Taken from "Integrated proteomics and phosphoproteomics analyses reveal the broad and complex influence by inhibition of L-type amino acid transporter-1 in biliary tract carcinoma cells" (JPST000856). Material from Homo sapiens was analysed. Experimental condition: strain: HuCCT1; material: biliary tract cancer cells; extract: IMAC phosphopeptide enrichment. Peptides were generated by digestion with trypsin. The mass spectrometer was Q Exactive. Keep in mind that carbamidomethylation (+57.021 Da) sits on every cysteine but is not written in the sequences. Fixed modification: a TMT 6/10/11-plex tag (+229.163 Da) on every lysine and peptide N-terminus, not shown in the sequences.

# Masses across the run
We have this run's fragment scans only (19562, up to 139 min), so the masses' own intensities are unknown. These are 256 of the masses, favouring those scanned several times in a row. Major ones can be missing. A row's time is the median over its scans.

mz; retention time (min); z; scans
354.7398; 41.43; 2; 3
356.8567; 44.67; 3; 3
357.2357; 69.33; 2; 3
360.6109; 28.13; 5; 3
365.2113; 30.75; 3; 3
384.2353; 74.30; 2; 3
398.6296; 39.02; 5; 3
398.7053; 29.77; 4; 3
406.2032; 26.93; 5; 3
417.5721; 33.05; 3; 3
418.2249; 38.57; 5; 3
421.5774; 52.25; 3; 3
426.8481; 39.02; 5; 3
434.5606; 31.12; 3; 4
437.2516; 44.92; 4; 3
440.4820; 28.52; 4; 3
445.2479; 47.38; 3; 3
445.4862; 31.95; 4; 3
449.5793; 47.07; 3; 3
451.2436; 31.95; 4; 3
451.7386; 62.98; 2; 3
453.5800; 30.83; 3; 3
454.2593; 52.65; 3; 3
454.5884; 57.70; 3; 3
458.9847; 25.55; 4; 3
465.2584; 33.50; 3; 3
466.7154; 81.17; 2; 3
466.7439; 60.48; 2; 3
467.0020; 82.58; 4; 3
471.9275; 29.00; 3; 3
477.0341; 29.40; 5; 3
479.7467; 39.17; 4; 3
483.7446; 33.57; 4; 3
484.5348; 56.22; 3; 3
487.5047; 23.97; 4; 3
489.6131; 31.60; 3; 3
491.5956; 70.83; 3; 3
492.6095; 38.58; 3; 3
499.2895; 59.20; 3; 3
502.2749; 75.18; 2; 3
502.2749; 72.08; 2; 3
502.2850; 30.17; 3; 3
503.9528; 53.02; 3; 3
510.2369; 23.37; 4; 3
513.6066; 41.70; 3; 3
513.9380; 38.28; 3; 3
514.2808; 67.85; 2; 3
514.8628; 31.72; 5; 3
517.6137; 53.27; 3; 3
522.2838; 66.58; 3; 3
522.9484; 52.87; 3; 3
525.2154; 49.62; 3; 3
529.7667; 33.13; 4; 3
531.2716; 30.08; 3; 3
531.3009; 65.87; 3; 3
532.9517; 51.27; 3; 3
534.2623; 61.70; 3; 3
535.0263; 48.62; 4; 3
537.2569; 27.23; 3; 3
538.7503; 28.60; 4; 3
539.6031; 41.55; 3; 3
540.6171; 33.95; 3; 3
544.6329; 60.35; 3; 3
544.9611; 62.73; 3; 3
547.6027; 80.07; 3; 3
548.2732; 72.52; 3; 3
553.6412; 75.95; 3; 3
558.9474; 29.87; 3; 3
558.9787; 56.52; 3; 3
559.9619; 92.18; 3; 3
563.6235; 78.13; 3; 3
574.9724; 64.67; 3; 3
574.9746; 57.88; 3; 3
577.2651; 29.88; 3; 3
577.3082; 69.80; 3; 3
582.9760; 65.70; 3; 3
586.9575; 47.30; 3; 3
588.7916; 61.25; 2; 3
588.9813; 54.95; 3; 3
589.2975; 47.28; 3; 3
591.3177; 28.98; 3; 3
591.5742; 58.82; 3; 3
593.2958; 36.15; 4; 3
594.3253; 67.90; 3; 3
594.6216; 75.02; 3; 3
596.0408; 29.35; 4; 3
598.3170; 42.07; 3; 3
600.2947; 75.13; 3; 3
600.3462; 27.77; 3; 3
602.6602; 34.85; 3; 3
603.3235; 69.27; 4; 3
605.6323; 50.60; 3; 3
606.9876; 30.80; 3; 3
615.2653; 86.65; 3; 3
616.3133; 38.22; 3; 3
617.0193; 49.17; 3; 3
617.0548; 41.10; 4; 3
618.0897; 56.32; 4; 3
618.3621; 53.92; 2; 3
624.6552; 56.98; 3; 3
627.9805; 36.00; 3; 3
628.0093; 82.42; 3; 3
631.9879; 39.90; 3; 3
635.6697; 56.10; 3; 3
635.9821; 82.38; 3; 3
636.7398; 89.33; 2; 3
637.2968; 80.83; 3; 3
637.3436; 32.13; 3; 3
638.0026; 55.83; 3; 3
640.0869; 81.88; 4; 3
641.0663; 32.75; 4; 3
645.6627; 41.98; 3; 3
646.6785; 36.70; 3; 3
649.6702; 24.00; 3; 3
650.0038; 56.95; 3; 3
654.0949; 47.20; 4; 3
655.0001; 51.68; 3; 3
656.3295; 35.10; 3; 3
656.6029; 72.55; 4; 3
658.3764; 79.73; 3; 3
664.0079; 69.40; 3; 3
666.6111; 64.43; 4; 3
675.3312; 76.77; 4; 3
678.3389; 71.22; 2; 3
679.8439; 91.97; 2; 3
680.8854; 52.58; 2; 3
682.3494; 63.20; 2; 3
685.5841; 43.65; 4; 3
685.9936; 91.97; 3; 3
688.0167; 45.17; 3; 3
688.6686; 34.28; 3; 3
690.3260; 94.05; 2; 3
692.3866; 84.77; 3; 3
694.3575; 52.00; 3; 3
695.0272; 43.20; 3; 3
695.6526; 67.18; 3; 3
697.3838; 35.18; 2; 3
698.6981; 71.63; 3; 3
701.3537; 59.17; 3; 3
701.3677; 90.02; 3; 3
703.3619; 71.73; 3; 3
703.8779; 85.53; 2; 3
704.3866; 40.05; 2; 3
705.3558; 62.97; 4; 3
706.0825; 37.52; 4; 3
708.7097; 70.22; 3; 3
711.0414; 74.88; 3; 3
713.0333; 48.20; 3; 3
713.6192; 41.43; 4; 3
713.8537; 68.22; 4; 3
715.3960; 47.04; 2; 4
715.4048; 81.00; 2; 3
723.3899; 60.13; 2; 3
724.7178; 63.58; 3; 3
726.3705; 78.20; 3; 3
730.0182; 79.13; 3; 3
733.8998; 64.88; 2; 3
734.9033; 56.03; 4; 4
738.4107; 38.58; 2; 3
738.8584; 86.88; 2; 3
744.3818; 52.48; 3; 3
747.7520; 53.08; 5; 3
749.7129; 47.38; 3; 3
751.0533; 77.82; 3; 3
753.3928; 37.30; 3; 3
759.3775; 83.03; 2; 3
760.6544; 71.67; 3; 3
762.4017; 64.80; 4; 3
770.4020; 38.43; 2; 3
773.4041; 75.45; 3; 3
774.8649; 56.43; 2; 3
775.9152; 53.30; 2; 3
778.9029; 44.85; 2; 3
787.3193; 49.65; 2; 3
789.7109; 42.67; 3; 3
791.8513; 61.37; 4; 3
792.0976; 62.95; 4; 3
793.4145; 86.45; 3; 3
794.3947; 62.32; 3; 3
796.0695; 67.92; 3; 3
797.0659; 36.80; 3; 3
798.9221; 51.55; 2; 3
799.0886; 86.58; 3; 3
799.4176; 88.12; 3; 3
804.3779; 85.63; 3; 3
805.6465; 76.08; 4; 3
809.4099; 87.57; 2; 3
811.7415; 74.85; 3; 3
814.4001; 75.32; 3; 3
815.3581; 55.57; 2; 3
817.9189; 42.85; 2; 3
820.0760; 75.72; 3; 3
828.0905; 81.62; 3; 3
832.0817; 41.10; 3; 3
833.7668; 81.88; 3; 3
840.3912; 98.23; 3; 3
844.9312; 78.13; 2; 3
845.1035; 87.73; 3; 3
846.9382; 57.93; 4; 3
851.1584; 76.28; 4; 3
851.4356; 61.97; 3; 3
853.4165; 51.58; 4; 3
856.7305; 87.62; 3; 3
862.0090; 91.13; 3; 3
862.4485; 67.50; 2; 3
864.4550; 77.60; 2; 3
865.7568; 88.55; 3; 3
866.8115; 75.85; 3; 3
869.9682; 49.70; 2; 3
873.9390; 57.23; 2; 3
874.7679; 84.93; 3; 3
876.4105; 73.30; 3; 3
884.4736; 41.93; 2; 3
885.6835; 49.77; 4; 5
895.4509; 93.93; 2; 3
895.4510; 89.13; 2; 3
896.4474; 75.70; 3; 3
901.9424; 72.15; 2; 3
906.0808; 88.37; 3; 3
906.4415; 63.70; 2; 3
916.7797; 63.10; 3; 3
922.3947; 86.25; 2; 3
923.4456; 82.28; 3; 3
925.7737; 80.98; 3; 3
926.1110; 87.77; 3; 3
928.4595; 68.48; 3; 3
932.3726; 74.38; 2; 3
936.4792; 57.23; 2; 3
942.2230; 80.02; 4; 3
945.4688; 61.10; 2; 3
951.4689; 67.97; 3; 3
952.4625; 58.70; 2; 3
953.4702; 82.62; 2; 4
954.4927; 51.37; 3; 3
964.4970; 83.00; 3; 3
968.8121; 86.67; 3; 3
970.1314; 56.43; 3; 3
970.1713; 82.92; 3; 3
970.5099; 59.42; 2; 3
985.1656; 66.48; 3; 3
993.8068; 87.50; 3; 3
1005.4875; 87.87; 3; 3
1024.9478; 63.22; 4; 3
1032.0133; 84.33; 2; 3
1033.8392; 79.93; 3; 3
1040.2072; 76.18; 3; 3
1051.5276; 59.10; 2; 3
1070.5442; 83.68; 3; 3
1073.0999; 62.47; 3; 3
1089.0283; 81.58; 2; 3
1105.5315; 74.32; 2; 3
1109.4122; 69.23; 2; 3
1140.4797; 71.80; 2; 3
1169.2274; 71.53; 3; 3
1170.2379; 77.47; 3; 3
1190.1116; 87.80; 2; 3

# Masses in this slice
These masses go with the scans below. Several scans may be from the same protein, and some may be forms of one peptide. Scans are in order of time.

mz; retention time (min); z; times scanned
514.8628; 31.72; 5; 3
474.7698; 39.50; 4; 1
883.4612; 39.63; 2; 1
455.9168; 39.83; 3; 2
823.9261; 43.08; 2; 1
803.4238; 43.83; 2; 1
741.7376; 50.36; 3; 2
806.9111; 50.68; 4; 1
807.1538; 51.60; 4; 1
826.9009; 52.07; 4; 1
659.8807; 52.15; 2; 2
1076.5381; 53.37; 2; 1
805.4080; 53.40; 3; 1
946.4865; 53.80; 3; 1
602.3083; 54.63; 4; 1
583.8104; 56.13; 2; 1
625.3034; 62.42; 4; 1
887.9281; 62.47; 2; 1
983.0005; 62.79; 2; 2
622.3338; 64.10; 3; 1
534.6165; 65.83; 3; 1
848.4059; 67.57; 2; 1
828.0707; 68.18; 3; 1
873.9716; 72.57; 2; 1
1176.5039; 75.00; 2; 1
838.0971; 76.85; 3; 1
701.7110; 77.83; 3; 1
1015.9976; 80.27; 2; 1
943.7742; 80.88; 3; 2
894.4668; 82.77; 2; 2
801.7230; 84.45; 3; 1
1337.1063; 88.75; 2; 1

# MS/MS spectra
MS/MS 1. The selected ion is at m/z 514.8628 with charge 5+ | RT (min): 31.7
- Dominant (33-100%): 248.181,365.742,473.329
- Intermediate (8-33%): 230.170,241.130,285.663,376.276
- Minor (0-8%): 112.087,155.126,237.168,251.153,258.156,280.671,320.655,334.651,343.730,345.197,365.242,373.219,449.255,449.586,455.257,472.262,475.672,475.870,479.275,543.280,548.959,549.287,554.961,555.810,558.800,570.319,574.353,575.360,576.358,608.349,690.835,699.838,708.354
Explained peaks: none made
Suggested sequence: no confident match

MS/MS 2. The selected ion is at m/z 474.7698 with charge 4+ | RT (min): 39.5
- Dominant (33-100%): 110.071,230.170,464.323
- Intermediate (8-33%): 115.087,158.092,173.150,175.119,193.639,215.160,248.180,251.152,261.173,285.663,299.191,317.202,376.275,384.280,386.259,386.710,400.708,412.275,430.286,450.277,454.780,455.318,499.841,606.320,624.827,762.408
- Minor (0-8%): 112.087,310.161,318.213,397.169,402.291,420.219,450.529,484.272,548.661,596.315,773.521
Explained peaks: R-NH3 immonium at 112.09, b1^2 at 193.64, tag ion at 230.17, b2^2 at 251.15, b3-H3PO4^2 at 285.66, y1 at 376.28, b5-H3PO4^2 at 400.71, precursor-H3PO4^4 at 450.28, precursor-H3PO4^4 iso1 at 450.53, y2-H2O at 455.32, y4^2 at 464.32, b2-NH3 at 484.27, y5^2 at 499.84
Suggested sequence: RDS[Phospho]TEAPKPK
Conf.: fairly confident
Other possibilities: -

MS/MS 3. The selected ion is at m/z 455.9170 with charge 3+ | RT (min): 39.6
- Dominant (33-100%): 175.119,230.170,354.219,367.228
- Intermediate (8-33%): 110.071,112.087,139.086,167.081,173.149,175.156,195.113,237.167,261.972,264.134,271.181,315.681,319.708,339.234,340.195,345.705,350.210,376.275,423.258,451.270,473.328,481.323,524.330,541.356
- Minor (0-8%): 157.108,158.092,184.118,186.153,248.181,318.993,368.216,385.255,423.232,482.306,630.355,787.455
Explained peaks: H immonium at 110.07, R-NH3 immonium at 112.09, y1-H2O at 157.11, y1-NH3 at 158.09, y1 at 175.12, b1^2 at 184.12, int. PP at 195.11, tag ion at 230.17, y4^2 at 271.18, b4-H3PO4^2 at 315.68, y5^2 at 319.71, a1 at 339.23, y6-H3PO4^2 at 354.22, b1 at 367.23, precursor-H3PO4^3 at 423.26, y8-H3PO4^2 at 451.27, y4-NH3 at 524.33, y4 at 541.36, b4-H3PO4 at 630.36
Suggested sequence: HPPS[Phospho]PPLRR
Conf.: confident
Other possibilities: -

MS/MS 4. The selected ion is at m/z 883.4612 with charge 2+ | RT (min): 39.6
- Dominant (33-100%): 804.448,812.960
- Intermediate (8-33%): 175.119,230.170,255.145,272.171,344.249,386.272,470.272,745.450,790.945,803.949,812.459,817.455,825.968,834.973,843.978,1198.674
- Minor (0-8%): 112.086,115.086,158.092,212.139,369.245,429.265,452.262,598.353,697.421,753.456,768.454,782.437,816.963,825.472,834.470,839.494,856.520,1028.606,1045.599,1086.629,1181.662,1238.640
Explained peaks: R-NH3 immonium at 112.09, y1-NH3 at 158.09, y1 at 175.12, tag ion at 230.17, y2-NH3 at 255.15, y2 at 272.17, b1 at 386.27, y4-H2O at 452.26, y4 at 470.27, b4-NH3 at 598.35, b5-NH3 at 697.42, b6-NH3 at 768.45, precursor-H3PO4^2 at 834.47, b7-NH3 at 839.49, b7 at 856.52, b9 at 1028.61, b11-H3PO4 at 1198.67
Suggested sequence: RAASVAAATTS[Phospho]PTPR
Conf.: fairly confident
Other possibilities: -

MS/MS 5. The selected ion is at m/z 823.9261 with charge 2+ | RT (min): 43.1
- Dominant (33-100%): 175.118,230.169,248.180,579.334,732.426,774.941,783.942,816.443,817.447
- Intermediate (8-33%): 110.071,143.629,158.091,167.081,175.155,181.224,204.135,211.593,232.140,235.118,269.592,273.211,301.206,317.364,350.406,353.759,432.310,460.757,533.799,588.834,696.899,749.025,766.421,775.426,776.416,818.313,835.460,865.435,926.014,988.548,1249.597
Explained peaks: none made
Suggested sequence: none found

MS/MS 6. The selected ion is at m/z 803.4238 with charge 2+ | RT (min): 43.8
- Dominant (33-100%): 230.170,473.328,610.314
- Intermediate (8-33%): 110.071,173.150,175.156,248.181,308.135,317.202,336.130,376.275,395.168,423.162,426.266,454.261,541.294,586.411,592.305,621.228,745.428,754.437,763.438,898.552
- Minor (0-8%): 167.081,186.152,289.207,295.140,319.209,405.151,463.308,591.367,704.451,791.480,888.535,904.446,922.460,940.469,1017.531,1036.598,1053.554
Explained peaks: H immonium at 110.07, tag ion at 230.17, a1 at 289.21, b1 at 317.20, y1 at 376.28, a2 at 426.27, b2 at 454.26, y2 at 473.33, b3 at 541.29, y3 at 586.41, b4-H3PO4 at 610.31, precursor-H3PO4^2 at 754.44, y6 at 898.55, b7-H3PO4 at 922.46
Suggested sequence: SHSS[Phospho]PSQIPK
Conf.: confident
Other possibilities: -

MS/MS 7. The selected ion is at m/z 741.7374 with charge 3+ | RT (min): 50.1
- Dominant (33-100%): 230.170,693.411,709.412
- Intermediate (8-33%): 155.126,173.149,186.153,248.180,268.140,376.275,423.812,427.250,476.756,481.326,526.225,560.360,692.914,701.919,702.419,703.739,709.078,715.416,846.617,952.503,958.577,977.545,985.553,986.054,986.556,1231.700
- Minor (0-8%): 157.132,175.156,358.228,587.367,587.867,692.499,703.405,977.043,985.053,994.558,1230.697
Explained peaks: none made
Suggested sequence: none found

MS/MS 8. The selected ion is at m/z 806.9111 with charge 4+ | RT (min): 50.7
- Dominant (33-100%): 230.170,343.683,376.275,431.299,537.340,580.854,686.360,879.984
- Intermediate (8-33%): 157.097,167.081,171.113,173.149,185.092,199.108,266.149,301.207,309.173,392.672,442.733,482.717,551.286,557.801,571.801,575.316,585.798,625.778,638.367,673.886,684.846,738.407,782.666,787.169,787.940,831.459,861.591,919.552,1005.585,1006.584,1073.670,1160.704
Explained peaks: int. SP-CO at 157.10, int. SP-H2O at 167.08, int. PT-CO at 171.11, int. SP at 185.09, int. PT at 199.11, tag ion at 230.17, b1 at 301.21, b3^2 at 309.17, b4-H3PO4^2 at 343.68, y1 at 376.28, b4^2 at 392.67, y3^2 at 431.30, b6-H3PO4^2 at 442.73, b6-H2O^2 at 482.72, y5^2 at 537.34, y6^2 at 580.85, b9-H3PO4^2 at 585.80, b9-H2O^2 at 625.78, y7^2 at 638.37, y8^2 at 673.89, b11-H3PO4^2 at 684.85, b4-H3PO4 at 686.36, y9^2 at 738.41, y10^2 at 787.94, y11^2 at 831.46, y3 at 861.59, y12^2 at 879.98, y5 at 1073.67, y6 at 1160.70
Suggested sequence: ACRS[Phospho]PTAQSPTPSVEADSPDQKK
Conf.: confident
Other possibilities: -

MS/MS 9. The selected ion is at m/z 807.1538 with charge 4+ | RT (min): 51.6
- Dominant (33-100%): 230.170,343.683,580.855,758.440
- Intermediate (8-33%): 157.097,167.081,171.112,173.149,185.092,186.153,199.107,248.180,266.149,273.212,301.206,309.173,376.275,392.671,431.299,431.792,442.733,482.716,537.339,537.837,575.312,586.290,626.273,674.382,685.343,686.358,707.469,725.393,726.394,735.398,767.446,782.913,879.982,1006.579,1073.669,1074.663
Against scan 8, this peptide measures about 0.97 Da heavier. Shared peaks include that scan's b3^2, b4^2, y1, y3^2, y5, y5^2, y6^2 and y12^2.
Explained peaks: int. SP-CO at 157.10, int. SP-H2O at 167.08, int. PT-CO at 171.11, int. SP at 185.09, int. PT at 199.11, tag ion at 230.17, a1 at 273.21, b1 at 301.21, b3^2 at 309.17, b4-H3PO4^2 at 343.68, y1 at 376.28, b4^2 at 392.67, y3^2 at 431.30, b6-H3PO4^2 at 442.73, b6-H2O^2 at 482.72, y5^2 at 537.34, y5^2 iso1 at 537.84, y6^2 at 580.86, b9-H3PO4^2 at 586.29, b9-H2O^2 at 626.27, b11-H3PO4^2 at 685.34, b4-H3PO4 at 686.36, y12^2 at 879.98, y5 at 1073.67, y5 iso1 at 1074.66
Suggested sequence: ACRS[Phospho]PTAQ[Deamidated]SPTPSVEADSPDQKK
Conf.: fairly confident
Other possibilities: -

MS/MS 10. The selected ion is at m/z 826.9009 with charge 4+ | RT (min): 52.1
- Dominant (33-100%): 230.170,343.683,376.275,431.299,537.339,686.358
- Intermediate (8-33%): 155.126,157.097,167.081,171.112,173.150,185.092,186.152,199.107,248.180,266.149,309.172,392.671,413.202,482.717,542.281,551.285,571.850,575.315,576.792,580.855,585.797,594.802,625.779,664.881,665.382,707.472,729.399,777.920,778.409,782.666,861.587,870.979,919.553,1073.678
Against scan 8, the neutral mass is about 79.96 Da heavier. Recurring here: that scan's b3^2, b4^2, y1, y3, y3^2, y5 and y5^2.
Explained peaks: int. SP-CO at 157.10, int. SP-H2O at 167.08, int. PT-CO at 171.11, int. SP at 185.09, int. PT at 199.11, tag ion at 230.17, b3^2 at 309.17, b4-H3PO4^2 at 343.68, y1 at 376.28, b4^2 at 392.67, int. PSVE at 413.20, y3^2 at 431.30, b6-H2O^2 at 482.72, y5^2 at 537.34, b8-H3PO4^2 at 542.28, y6-H3PO4^2 at 571.85, b9-H3PO4^2 at 585.80, b9-H2O^2 at 625.78, y8-H3PO4^2 at 664.88, y8-H3PO4^2 iso1 at 665.38, b4-H3PO4 at 686.36, y9-H3PO4^2 at 729.40, y3 at 861.59, y12-H3PO4^2 at 870.98, y5 at 1073.68
Suggested sequence: ACRS[Phospho]PTAQSPTPSVEADS[Phospho]PDQKK
Conf.: fairly confident
Other possibilities: -

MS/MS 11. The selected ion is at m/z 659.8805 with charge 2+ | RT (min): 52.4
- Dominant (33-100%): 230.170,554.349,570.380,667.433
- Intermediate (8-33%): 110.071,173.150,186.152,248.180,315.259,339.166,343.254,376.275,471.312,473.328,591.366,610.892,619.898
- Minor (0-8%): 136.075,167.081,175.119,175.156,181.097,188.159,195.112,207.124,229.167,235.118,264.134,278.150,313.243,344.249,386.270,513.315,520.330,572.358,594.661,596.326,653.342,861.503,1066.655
Explained peaks: int. PP at 195.11, tag ion at 230.17, a1 at 315.26, b1 at 343.25, y1 at 376.28, b2 at 471.31, y2 at 473.33, b3-H3PO4 at 554.35, y3 at 570.38, precursor-H3PO4^2 at 610.89, y4 at 667.43
Suggested sequence: IQT[Phospho]PPPK
Conf.: confident
Other possibilities: -

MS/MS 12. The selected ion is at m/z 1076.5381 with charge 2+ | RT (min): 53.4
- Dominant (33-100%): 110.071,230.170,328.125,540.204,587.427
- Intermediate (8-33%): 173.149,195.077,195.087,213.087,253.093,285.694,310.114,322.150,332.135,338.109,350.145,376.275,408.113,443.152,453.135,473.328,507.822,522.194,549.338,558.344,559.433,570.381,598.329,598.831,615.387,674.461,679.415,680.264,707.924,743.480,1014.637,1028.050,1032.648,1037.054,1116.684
Explained peaks: H immonium at 110.07, int. HG at 195.09, int. PD at 213.09, tag ion at 230.17, int. DH at 253.09, y3-H2O at 310.11, y3 at 328.13, int. PDH at 350.15, y4 at 443.15, y5-H2O at 522.19, y5 at 540.20, a1 at 559.43, b1 at 587.43, b2 at 674.46, y7-H2O at 680.26, b3-H3PO4 at 743.48, b6-H3PO4 at 1014.64
Suggested sequence: KSS[Phospho]TVATLQGTPDHGD
Conf.: tentative
Other possibilities: KSST[Phospho]VATLQGTPDHGD [doubtful]; KSSTVAT[Phospho]LQGTPDHGD [doubtful]
The fragments leave the site open.

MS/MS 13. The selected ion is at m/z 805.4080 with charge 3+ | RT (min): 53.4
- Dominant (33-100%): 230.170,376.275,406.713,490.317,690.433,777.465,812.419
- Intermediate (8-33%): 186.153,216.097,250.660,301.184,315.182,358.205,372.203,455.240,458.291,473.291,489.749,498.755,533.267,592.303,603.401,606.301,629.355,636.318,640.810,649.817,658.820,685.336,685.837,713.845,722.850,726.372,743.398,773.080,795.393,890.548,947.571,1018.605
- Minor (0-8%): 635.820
Explained peaks: int. SQ at 216.10, tag ion at 230.17, b2^2 at 250.66, b3^2 at 315.18, b4^2 at 372.20, y1 at 376.28, b5-H3PO4^2 at 406.71, b6-H3PO4^2 at 455.24, y2-NH3 at 473.29, y2 at 490.32, b7-H3PO4^2 at 498.76, y3 at 603.40, b9-H3PO4^2 at 606.30, b3 at 629.36, b10-H3PO4^2 at 649.82, b11-H3PO4^2 at 685.34, b11-H3PO4^2 iso1 at 685.84, y4 at 690.43, b12-H3PO4^2 at 713.85, b4-NH3 at 726.37, b4 at 743.40, y5 at 777.47, b5-H3PO4 at 812.42, y6 at 890.55, y7 at 947.57, y8 at 1018.61
Suggested sequence: NRENS[Phospho]PSSQSAGLSSINK
Conf.: confident
Other possibilities: -

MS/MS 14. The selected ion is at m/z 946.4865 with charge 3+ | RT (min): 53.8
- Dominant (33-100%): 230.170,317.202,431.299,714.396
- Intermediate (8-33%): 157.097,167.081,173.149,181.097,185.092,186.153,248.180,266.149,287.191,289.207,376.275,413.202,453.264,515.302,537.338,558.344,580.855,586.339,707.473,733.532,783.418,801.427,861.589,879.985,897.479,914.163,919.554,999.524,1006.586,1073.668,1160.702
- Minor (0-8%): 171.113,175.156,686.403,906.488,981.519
Compared with scan 8, the neutral mass is about 387.18 Da lighter. Recurring here: that scan's y1, y3, y3^2, y5, y5^2, y6, y6^2 and y12^2.
Explained peaks: int. SP-CO at 157.10, int. SP-H2O at 167.08, int. SP at 185.09, tag ion at 230.17, a1 at 289.21, b1 at 317.20, y1 at 376.28, int. PSVE at 413.20, y3^2 at 431.30, b3 at 515.30, y5^2 at 537.34, a4 at 558.34, y6^2 at 580.86, b4 at 586.34, a5 at 686.40, b5 at 714.40, y2 at 733.53, b6-H2O at 783.42, b6 at 801.43, y3 at 861.59, y12^2 at 879.99, b8-H3PO4 at 981.52, y5 at 1073.67, y6 at 1160.70
Suggested sequence: SPTAQSPT[Phospho]PSVEADSPDQKK
Conf.: fairly confident
Other possibilities: SPTAQSPTPS[Phospho]VEADSPDQKK [doubtful]
The fragments leave the site open.

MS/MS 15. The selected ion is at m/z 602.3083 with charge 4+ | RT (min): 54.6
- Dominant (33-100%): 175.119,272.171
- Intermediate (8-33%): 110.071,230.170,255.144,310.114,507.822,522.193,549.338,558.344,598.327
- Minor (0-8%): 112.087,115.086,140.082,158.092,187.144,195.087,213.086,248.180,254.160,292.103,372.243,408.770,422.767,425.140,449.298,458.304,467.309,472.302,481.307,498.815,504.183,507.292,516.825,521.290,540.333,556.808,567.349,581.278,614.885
Explained peaks: H immonium at 110.07, R-NH3 immonium at 112.09, y1-NH3 at 158.09, y1 at 175.12, int. HG at 195.09, int. PD at 213.09, tag ion at 230.17, y2-H2O at 254.16, y2-NH3 at 255.14, y2 at 272.17, int. DHG at 310.11, b3-H3PO4^2 at 372.24, b4-H3PO4^2 at 422.77, int. DHGD at 425.14, b5-H3PO4^2 at 472.30, b6-H3PO4^2 at 507.82, b5^2 at 521.29, int. PDHGD at 522.19, b6^2 at 556.81, b7-H3PO4^2 at 558.34, y5 at 581.28, b7-H2O^2 at 598.33, b8-H3PO4^2 at 614.89
Suggested sequence: KSS[Phospho]TVATLQGTPDHGDPR at M+1
Conf.: tentative
Other possibilities: KS[Phospho]STVATLQGTPDHGDPR at M+1 [doubtful]
The fragments leave the site open.

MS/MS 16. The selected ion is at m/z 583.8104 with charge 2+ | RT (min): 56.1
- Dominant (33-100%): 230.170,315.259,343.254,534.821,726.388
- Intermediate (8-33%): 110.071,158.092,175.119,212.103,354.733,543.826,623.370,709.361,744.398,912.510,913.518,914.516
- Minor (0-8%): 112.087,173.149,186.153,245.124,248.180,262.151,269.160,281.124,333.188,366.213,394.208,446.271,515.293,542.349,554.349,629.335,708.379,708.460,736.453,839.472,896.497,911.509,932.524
Explained peaks: R-NH3 immonium at 112.09, y1-NH3 at 158.09, y1 at 175.12, int. PN at 212.10, tag ion at 230.17, y2-NH3 at 245.12, y2 at 262.15, a1 at 315.26, y3 at 333.19, b1 at 343.25, y4 at 446.27, y5-H3PO4 at 515.29, precursor-H3PO4^2 at 534.82, b3 at 554.35, b4-H3PO4 at 623.37, y6-H3PO4 at 629.34, y7-H3PO4 at 726.39, b5-H3PO4 at 736.45
Suggested sequence: LPNS[Phospho]IASR
Conf.: confident
Other possibilities: -

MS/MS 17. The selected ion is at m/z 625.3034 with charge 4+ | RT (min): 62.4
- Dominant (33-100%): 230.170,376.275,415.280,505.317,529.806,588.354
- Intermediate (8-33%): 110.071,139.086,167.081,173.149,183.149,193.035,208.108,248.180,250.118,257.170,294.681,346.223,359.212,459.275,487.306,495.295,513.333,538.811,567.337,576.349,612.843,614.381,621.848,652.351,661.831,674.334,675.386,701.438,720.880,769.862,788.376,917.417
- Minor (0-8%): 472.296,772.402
Explained peaks: tag ion at 230.17, b1 at 359.21, y1 at 376.28, b3^2 at 415.28, b2 at 472.30, y2-H2O at 487.31, b4^2 at 495.30, y2 at 505.32, b5-H3PO4^2 at 529.81, y3-CH4SO at 588.35, b7-H3PO4^2 at 621.85, y3 at 652.35, b7-H2O^2 at 661.83, y4-CH4SO at 701.44, b9-H3PO4^2 at 769.86
Suggested sequence: EIKCS[Phospho]PSES[Phospho]PLM[Oxidation]EK
Conf.: leaning
Other possibilities: EIKCS[Phospho]PS[Phospho]ESPLM[Oxidation]EK [doubtful]; EIKCSPS[Phospho]ES[Phospho]PLM[Oxidation]EK [doubtful]
The fragments leave the site open.

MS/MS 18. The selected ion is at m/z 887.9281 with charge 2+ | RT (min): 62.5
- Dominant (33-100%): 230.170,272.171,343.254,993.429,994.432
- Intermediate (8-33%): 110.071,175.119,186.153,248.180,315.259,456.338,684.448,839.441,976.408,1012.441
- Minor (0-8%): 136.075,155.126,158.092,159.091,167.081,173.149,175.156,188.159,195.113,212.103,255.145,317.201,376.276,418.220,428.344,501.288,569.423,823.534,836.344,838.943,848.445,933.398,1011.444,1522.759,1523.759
Explained peaks: H immonium at 110.07, y1-NH3 at 158.09, y1 at 175.12, int. PN at 212.10, tag ion at 230.17, y2-NH3 at 255.15, y2 at 272.17, a1 at 315.26, b1 at 343.25, a2 at 428.34, b2 at 456.34, b3 at 569.42, b4 at 684.45, precursor-H3PO4^2 at 838.94, y9-H3PO4 at 993.43, y9-H3PO4 iso1 at 994.43
Suggested sequence: LLIDPNCSGHS[Phospho]PR
Conf.: leaning
Other possibilities: LLIDPNCS[Phospho]GHSPR [doubtful]
The fragments leave the site open.

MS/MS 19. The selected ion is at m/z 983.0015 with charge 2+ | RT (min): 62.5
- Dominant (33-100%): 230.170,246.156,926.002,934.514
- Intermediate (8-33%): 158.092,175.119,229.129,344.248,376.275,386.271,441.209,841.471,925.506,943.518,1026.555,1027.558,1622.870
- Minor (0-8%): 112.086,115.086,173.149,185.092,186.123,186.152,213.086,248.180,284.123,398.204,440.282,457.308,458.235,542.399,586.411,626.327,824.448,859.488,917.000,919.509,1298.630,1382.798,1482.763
Explained peaks: R-NH3 immonium at 112.09, y1-NH3 at 158.09, y1 at 175.12, int. SP at 185.09, int. PD at 213.09, y2-NH3 at 229.13, tag ion at 230.17, y2 at 246.16, int. APD at 284.12, b1 at 386.27, b2-NH3 at 440.28, y4-NH3 at 441.21, b2 at 457.31, y4 at 458.24, a3 at 542.40, y6 at 626.33, b6-H3PO4 at 841.47, y10 at 1026.56, y10 iso1 at 1027.56
Suggested sequence: RALSS[Phospho]DSILSPAPDAR
Conf.: tentative
Other possibilities: RALS[Phospho]SDSILSPAPDAR [doubtful]; RALSSDS[Phospho]ILSPAPDAR [doubtful]
The fragments leave the site open.

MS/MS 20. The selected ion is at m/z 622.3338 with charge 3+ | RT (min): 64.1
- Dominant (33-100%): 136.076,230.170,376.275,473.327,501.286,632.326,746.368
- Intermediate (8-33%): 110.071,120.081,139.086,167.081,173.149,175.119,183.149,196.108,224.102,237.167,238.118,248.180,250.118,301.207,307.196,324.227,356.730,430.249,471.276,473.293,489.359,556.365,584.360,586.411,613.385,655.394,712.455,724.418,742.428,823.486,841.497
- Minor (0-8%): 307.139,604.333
Explained peaks: tag ion at 230.17, y2^2 at 237.17, y4-H3PO4^2 at 307.20, y1 at 376.28, b3 at 471.28, y2 at 473.33, y3-H3PO4 at 556.37, b4 at 584.36, y4-H3PO4 at 613.39, b5 at 655.39, b6-H2O at 724.42, b6 at 742.43, b7-H2O at 823.49, b7 at 841.50
Suggested sequence: PGSLASVESPGT[Phospho]PK
Conf.: leaning
Other possibilities: PGSLASVES[Phospho]PGTPK [doubtful]
The fragments leave the site open.

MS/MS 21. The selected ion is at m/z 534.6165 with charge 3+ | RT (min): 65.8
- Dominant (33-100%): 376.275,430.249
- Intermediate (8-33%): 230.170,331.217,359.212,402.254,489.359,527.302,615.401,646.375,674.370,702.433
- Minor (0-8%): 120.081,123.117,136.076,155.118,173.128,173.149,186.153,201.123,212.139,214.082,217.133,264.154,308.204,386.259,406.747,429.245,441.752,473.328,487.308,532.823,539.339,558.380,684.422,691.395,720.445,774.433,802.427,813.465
Explained peaks: F immonium at 120.08, tag ion at 230.17, y4-H3PO4^2 at 308.20, a1 at 331.22, b1 at 359.21, y1 at 376.28, a2 at 402.25, b2 at 430.25, y2 at 489.36, b3 at 527.30, y3-H3PO4 at 558.38, y4-H3PO4 at 615.40, a4 at 646.38, b4 at 674.37, y5-H3PO4 at 702.43, a5 at 774.43, b5 at 802.43
Suggested sequence: EAPFQSGS[Phospho]LK
Conf.: confident
Other possibilities: -

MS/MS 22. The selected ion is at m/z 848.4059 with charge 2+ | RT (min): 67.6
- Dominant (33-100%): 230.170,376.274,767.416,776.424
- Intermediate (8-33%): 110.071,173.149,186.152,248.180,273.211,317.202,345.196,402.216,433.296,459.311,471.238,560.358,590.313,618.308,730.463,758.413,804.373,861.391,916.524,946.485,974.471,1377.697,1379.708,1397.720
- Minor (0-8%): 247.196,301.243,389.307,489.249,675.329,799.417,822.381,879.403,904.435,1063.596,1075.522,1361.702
Explained peaks: tag ion at 230.17, a1 at 317.20, b1 at 345.20, y1 at 376.27, b2 at 402.22, y2-CH4SO at 459.31, b3-H3PO4 at 471.24, y3-CH4SO at 560.36, b4-H3PO4 at 618.31, b5-H3PO4 at 675.33, y5-CH4SO at 730.46, precursor-H3PO4^2 at 799.42, b6-H3PO4 at 804.37, b7-H3PO4 at 861.39, b8-H3PO4 at 974.47, y8-CH4SO at 1063.60, b9-H3PO4 at 1075.52
Suggested sequence: DGS[Phospho]FGEGLTM[Oxidation]K
Conf.: fairly confident
Other possibilities: DGSFGEGLT[Phospho]M[Oxidation]K [doubtful]
The fragments leave the site open.

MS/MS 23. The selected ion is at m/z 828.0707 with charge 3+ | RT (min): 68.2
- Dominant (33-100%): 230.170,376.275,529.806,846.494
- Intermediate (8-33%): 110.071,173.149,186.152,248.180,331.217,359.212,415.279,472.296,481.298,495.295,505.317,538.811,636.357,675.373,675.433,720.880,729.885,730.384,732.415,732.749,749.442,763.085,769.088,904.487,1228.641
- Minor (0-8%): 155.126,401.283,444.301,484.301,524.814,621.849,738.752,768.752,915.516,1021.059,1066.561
Explained peaks: tag ion at 230.17, a1 at 331.22, b1 at 359.21, y1 at 376.28, b3^2 at 415.28, a2 at 444.30, b2 at 472.30, b4^2 at 495.30, y2 at 505.32, b5-H3PO4^2 at 529.81, b7-H3PO4^2 at 621.85, y3 at 636.36, y4-NH3 at 732.42, y4 at 749.44, y5 at 846.49, y6-H3PO4 at 915.52, y9-H3PO4 at 1228.64
Suggested sequence: EIKCS[Phospho]PSES[Phospho]PLMEK
Conf.: fairly confident
Other possibilities: -

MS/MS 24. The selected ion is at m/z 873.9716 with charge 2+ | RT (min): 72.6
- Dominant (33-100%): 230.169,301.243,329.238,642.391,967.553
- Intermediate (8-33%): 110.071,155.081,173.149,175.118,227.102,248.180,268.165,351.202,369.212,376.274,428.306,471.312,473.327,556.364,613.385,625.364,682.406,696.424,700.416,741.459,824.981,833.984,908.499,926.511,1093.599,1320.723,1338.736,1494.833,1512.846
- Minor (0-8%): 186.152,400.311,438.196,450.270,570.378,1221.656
Explained peaks: int. PG at 155.08, y1 at 175.12, int. PE at 227.10, tag ion at 230.17, int. PGI at 268.17, a1 at 301.24, b1 at 329.24, int. PGIT at 369.21, a2 at 400.31, b2 at 428.31, b3 at 556.36, b4 at 613.39, y6-NH3 at 625.36, y6 at 642.39, b5-H3PO4 at 682.41, y7 at 741.46, precursor-H3PO4^2 at 824.98, b7-H3PO4 at 908.50, y9 at 967.55, y11-H3PO4 at 1093.60, y12-H3PO4 at 1221.66, y13-H3PO4 at 1320.72
Suggested sequence: VVQGS[Phospho]PEVPGITVR
Conf.: confident
Other possibilities: -

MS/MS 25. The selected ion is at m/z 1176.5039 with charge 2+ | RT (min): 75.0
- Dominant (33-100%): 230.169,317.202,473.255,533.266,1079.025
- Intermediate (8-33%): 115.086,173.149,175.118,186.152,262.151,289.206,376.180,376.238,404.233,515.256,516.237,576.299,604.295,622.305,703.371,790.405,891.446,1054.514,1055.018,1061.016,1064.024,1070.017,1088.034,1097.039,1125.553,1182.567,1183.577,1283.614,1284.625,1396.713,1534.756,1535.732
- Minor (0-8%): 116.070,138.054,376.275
Explained peaks: y1 at 175.12, tag ion at 230.17, y2 at 262.15, a1 at 289.21, b1 at 317.20, a2 at 376.24, b2 at 404.23, b3-H2O at 473.26, y5-H2O at 515.26, y5-NH3 at 516.24, y5 at 533.27, b4-H2O at 604.30, b4 at 622.31, y7 at 703.37, y8 at 790.41, y9 at 891.45, y10 at 1054.51, y11 at 1125.55, y12 at 1182.57, y12 iso1 at 1183.58, y13 at 1283.61, y13 iso1 at 1284.63, y14 at 1396.71
Suggested sequence: SSSMS[Phospho]S[Phospho]LTGAYTSGIPSSSR
Conf.: leaning
Other possibilities: SSS[Phospho]MSS[Phospho]LTGAYTSGIPSSSR [doubtful]; SSS[Phospho]MS[Phospho]SLTGAYTSGIPSSSR [doubtful]
The fragments leave the site open.

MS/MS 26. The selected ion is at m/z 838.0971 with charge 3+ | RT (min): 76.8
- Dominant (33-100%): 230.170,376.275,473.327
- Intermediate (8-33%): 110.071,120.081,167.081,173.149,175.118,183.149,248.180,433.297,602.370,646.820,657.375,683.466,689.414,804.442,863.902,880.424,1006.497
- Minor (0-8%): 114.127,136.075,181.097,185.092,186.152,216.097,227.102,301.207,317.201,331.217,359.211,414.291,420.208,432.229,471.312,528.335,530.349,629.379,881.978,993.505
Explained peaks: F immonium at 120.08, int. TN at 216.10, tag ion at 230.17, b1 at 301.21, y1 at 376.28, b2 at 414.29, b3 at 471.31, y2 at 473.33, b4 at 528.34, a5 at 629.38, b5 at 657.38, y4 at 683.47, b6 at 804.44, b8 at 1006.50
Suggested sequence: AIGGEFSDTNAAVEGT[Phospho]PLPK
Conf.: fairly confident
Other possibilities: -

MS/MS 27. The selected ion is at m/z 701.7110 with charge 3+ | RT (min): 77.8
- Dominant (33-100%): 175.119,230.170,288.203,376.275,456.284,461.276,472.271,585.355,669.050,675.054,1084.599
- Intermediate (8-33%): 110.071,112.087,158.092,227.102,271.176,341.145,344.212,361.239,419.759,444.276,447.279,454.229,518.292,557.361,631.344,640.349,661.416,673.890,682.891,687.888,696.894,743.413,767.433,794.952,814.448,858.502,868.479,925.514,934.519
Explained peaks: R-NH3 immonium at 112.09, y1-NH3 at 158.09, y1 at 175.12, int. PE at 227.10, tag ion at 230.17, y2-NH3 at 271.18, y2 at 288.20, int. PEN at 341.15, b1 at 344.21, b5^2 at 419.76, a2 at 444.28, int. PENL at 454.23, b6-H3PO4^2 at 461.28, b2 at 472.27, y4 at 518.29, a3 at 557.36, b3 at 585.36, b9-H3PO4^2 at 631.34, precursor-H3PO4^3 at 669.05, b10-H3PO4^2 at 687.89, y13-H3PO4^2 at 767.43, b12-H3PO4^2 at 794.95, y7 at 858.50, y9 at 1084.60
Suggested sequence: NQIPRT[Phospho]PENLITEIR
Conf.: confident
Other possibilities: -

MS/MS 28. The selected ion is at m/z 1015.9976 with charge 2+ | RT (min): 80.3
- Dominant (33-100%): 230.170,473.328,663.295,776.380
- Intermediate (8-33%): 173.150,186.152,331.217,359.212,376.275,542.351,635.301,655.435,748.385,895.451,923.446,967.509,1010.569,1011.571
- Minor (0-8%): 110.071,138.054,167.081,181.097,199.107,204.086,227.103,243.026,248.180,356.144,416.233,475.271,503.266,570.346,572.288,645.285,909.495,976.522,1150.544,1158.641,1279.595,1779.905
Explained peaks: int. PE-CO at 199.11, int. PE at 227.10, tag ion at 230.17, a1 at 331.22, int. PEE at 356.14, b1 at 359.21, y1 at 376.28, b2 at 416.23, y2 at 473.33, a3 at 475.27, b3 at 503.27, y3-H3PO4 at 542.35, a4 at 635.30, b4-H2O at 645.29, y4-H3PO4 at 655.44, b4 at 663.30, a5 at 748.39, b5 at 776.38, a6 at 895.45, b6 at 923.45, y7-H3PO4 at 1010.57, y7-H3PO4 iso1 at 1011.57
Suggested sequence: EGSCIFPEELS[Phospho]PK
Conf.: confident
Other possibilities: -

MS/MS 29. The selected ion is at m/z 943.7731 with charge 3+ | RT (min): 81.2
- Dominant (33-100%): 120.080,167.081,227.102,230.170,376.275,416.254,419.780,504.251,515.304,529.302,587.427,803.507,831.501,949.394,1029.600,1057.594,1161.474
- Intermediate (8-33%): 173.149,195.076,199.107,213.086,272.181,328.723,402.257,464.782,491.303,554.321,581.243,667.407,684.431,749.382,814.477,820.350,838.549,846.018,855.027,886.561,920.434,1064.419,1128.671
Explained peaks: F immonium at 120.08, int. PE-CO at 199.11, int. PD at 213.09, int. PE at 227.10, tag ion at 230.17, b5^2 at 416.25, b6^2 at 464.78, y4 at 504.25, b7^2 at 529.30, b3-NH3 at 554.32, y10^2 at 581.24, b4-NH3 at 667.41, b4 at 684.43, a5 at 803.51, b5-NH3 at 814.48, y7 at 820.35, b5 at 831.50, y8 at 949.39, a7 at 1029.60, b7 at 1057.59, y9 at 1064.42, y10 at 1161.47
Suggested sequence: RNALFPEVFSPT[Phospho]PDENSDQNSR
Conf.: leaning
Other possibilities: RNALFPEVFS[Phospho]PTPDENSDQNSR [doubtful]
The fragments leave the site open.

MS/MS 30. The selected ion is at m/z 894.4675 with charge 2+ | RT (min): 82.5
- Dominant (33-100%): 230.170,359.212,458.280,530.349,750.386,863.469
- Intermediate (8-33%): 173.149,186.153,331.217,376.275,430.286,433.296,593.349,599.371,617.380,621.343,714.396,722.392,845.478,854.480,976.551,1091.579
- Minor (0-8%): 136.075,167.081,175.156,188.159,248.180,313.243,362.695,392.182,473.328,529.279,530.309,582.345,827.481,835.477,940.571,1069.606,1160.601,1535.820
Explained peaks: Y immonium at 136.08, tag ion at 230.17, a1 at 331.22, b1 at 359.21, y1 at 376.28, int. VYE at 392.18, a2 at 430.29, y2 at 433.30, b2 at 458.28, y3 at 530.35, a3 at 593.35, y4-H3PO4 at 599.37, b3 at 621.34, y5-H3PO4 at 714.40, a4 at 722.39, b4 at 750.39, y6-H3PO4 at 827.48, a5 at 835.48, precursor-H3PO4^2 at 845.48, b5 at 863.47, y7-H3PO4 at 940.57, b6 at 976.55, y8-H3PO4 at 1069.61, b7 at 1091.58, b8-H3PO4 at 1160.60
Suggested sequence: EVYELLDS[Phospho]PGK
Conf.: confident
Other possibilities: -

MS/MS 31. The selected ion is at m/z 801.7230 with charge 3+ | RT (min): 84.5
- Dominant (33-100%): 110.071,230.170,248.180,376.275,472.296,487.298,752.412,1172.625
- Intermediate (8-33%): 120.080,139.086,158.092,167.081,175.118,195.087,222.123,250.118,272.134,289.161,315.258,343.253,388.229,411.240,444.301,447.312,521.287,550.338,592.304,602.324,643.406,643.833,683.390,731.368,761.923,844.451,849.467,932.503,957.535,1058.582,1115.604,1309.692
Explained peaks: H immonium at 110.07, y1-NH3 at 158.09, y1 at 175.12, int. HG at 195.09, tag ion at 230.17, y3-NH3 at 272.13, y3 at 289.16, a1 at 315.26, b1 at 343.25, y4 at 388.23, a2 at 444.30, b2 at 472.30, y5 at 487.30, y6 at 602.32, b4 at 683.39, y7 at 731.37, b5-H3PO4 at 752.41, y8 at 844.45, b6-H3PO4 at 849.47, y9 at 957.54, y10 at 1058.58, y11 at 1115.60, y12 at 1172.63, y13 at 1309.69
Suggested sequence: LEPNS[Phospho]PM[Oxidation]HGGTLLEDVVGGR
Conf.: confident
Other possibilities: -

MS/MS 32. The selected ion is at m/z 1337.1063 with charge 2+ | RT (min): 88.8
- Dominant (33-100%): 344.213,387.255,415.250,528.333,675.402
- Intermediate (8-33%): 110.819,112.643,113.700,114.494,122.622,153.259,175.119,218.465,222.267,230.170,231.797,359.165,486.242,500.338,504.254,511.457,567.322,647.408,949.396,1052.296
Explained peaks: y1 at 175.12, tag ion at 230.17, b1 at 344.21, y3-NH3 at 359.17, a2 at 387.26, b2 at 415.25, y4-H2O at 486.24, a3 at 500.34, y4 at 504.25, b3 at 528.33, a4 at 647.41, b4 at 675.40, y8 at 949.40
Suggested sequence: NALFPEVFS[Phospho]PTPDENSDQNSR
Conf.: tentative
Other possibilities: NALFPEVFSPT[Phospho]PDENSDQNSR [tentative]
The fragments leave the site open.

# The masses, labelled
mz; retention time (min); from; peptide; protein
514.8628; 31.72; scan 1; unknown; -
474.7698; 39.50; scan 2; RDS[Phospho]TEAPKPK; INTS1
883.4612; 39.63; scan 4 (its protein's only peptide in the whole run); RAASVAAATTS[Phospho]PTPR; ZNF652 (rests on one peptide)
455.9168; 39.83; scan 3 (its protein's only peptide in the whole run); HPPS[Phospho]PPLRR; PEAR1 (rests on one peptide)
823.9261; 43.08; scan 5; unknown; -
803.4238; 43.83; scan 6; SHSS[Phospho]PSQIPK; PEAK1
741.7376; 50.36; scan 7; unknown; -
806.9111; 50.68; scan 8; ACRS[Phospho]PTAQSPTPSVEADSPDQKK; GRAMD2B
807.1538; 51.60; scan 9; ACRS[Phospho]PTAQ[Deamidated]SPTPSVEADSPDQKK; GRAMD2B
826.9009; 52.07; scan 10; ACRS[Phospho]PTAQSPTPSVEADS[Phospho]PDQKK; GRAMD2B
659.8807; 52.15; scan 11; IQT[Phospho]PPPK; PRRC2A
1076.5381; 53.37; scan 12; KSS[Phospho]TVATLQGTPDHGD (site uncertain); MISP
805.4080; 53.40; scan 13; NRENS[Phospho]PSSQSAGLSSINK; ZNF106
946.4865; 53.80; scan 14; SPTAQSPT[Phospho]PSVEADSPDQKK (site uncertain); GRAMD2B
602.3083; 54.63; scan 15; KSS[Phospho]TVATLQGTPDHGDPR at M+1 (only a guess); MISP, if the peptide is right
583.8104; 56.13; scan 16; LPNS[Phospho]IASR; TTC7A
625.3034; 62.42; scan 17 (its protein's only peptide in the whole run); EIKCS[Phospho]PSES[Phospho]PLM[Oxidation]EK (site uncertain); SLC20A1 (rests on one peptide)
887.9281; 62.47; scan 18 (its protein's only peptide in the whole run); LLIDPNCSGHS[Phospho]PR (site uncertain); DGCR8 (rests on one peptide)
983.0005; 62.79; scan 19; RALSS[Phospho]DSILSPAPDAR (site uncertain); MISP
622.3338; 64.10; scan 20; PGSLASVESPGT[Phospho]PK (site uncertain); MISP
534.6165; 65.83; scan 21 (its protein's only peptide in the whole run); EAPFQSGS[Phospho]LK; RASSF8 (rests on one peptide)
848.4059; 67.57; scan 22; DGS[Phospho]FGEGLTM[Oxidation]K (site uncertain); TTC7A
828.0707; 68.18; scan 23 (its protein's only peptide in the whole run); EIKCS[Phospho]PSES[Phospho]PLMEK; SLC20A1 (rests on one peptide)
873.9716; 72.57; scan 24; VVQGS[Phospho]PEVPGITVR; INTS1
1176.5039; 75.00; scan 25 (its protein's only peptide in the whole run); SSSMS[Phospho]S[Phospho]LTGAYTSGIPSSSR (site uncertain); POM121C (rests on one peptide)
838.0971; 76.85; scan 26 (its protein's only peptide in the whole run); AIGGEFSDTNAAVEGT[Phospho]PLPK; TACC1 (rests on one peptide)
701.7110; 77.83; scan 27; NQIPRT[Phospho]PENLITEIR; HAUS6
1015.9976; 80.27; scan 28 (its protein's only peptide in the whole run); EGSCIFPEELS[Phospho]PK; PALB2 (rests on one peptide)
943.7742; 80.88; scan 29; RNALFPEVFSPT[Phospho]PDENSDQNSR (site uncertain); MISP
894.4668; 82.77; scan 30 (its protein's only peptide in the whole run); EVYELLDS[Phospho]PGK; PAICS (rests on one peptide)
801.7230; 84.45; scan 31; LEPNS[Phospho]PM[Oxidation]HGGTLLEDVVGGR; HAUS6
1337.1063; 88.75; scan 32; NALFPEVFS[Phospho]PTPDENSDQNSR (site uncertain); MISP

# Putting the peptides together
- Scans 2 and 24: 2 peptides of Integrator complex subunit 1 (INTS1, Q8N201). These scans cover residues 1316-1325 and 1391-1404 of its 2190 residues.
- Scans 8, 9, 10 and 14: 2 peptides of GRAM domain-containing protein 2B (GRAMD2B, Q96HH9). These scans cover residues 41-63 of its 432 residues.
- Scans 12, 19, 20, 29 and 32: 5 peptides of Mitotic interactor and substrate of PLK1 (MISP, Q8IVT2). These scans cover residues 154-169, 276-289, 391-406 and 566-587 of its 679 residues. Scan 15 may belong here too.
- Scans 16 and 22: 2 peptides of Tetratricopeptide repeat protein 7A (TTC7A, Q9ULT0). These scans cover residues 179-186 and 645-655 of its 858 residues.
- Scans 27 and 31: 2 peptides of HAUS augmin-like complex subunit 6 (HAUS6, Q7Z4H7). These scans cover residues 579-593 and 801-820 of its 955 residues.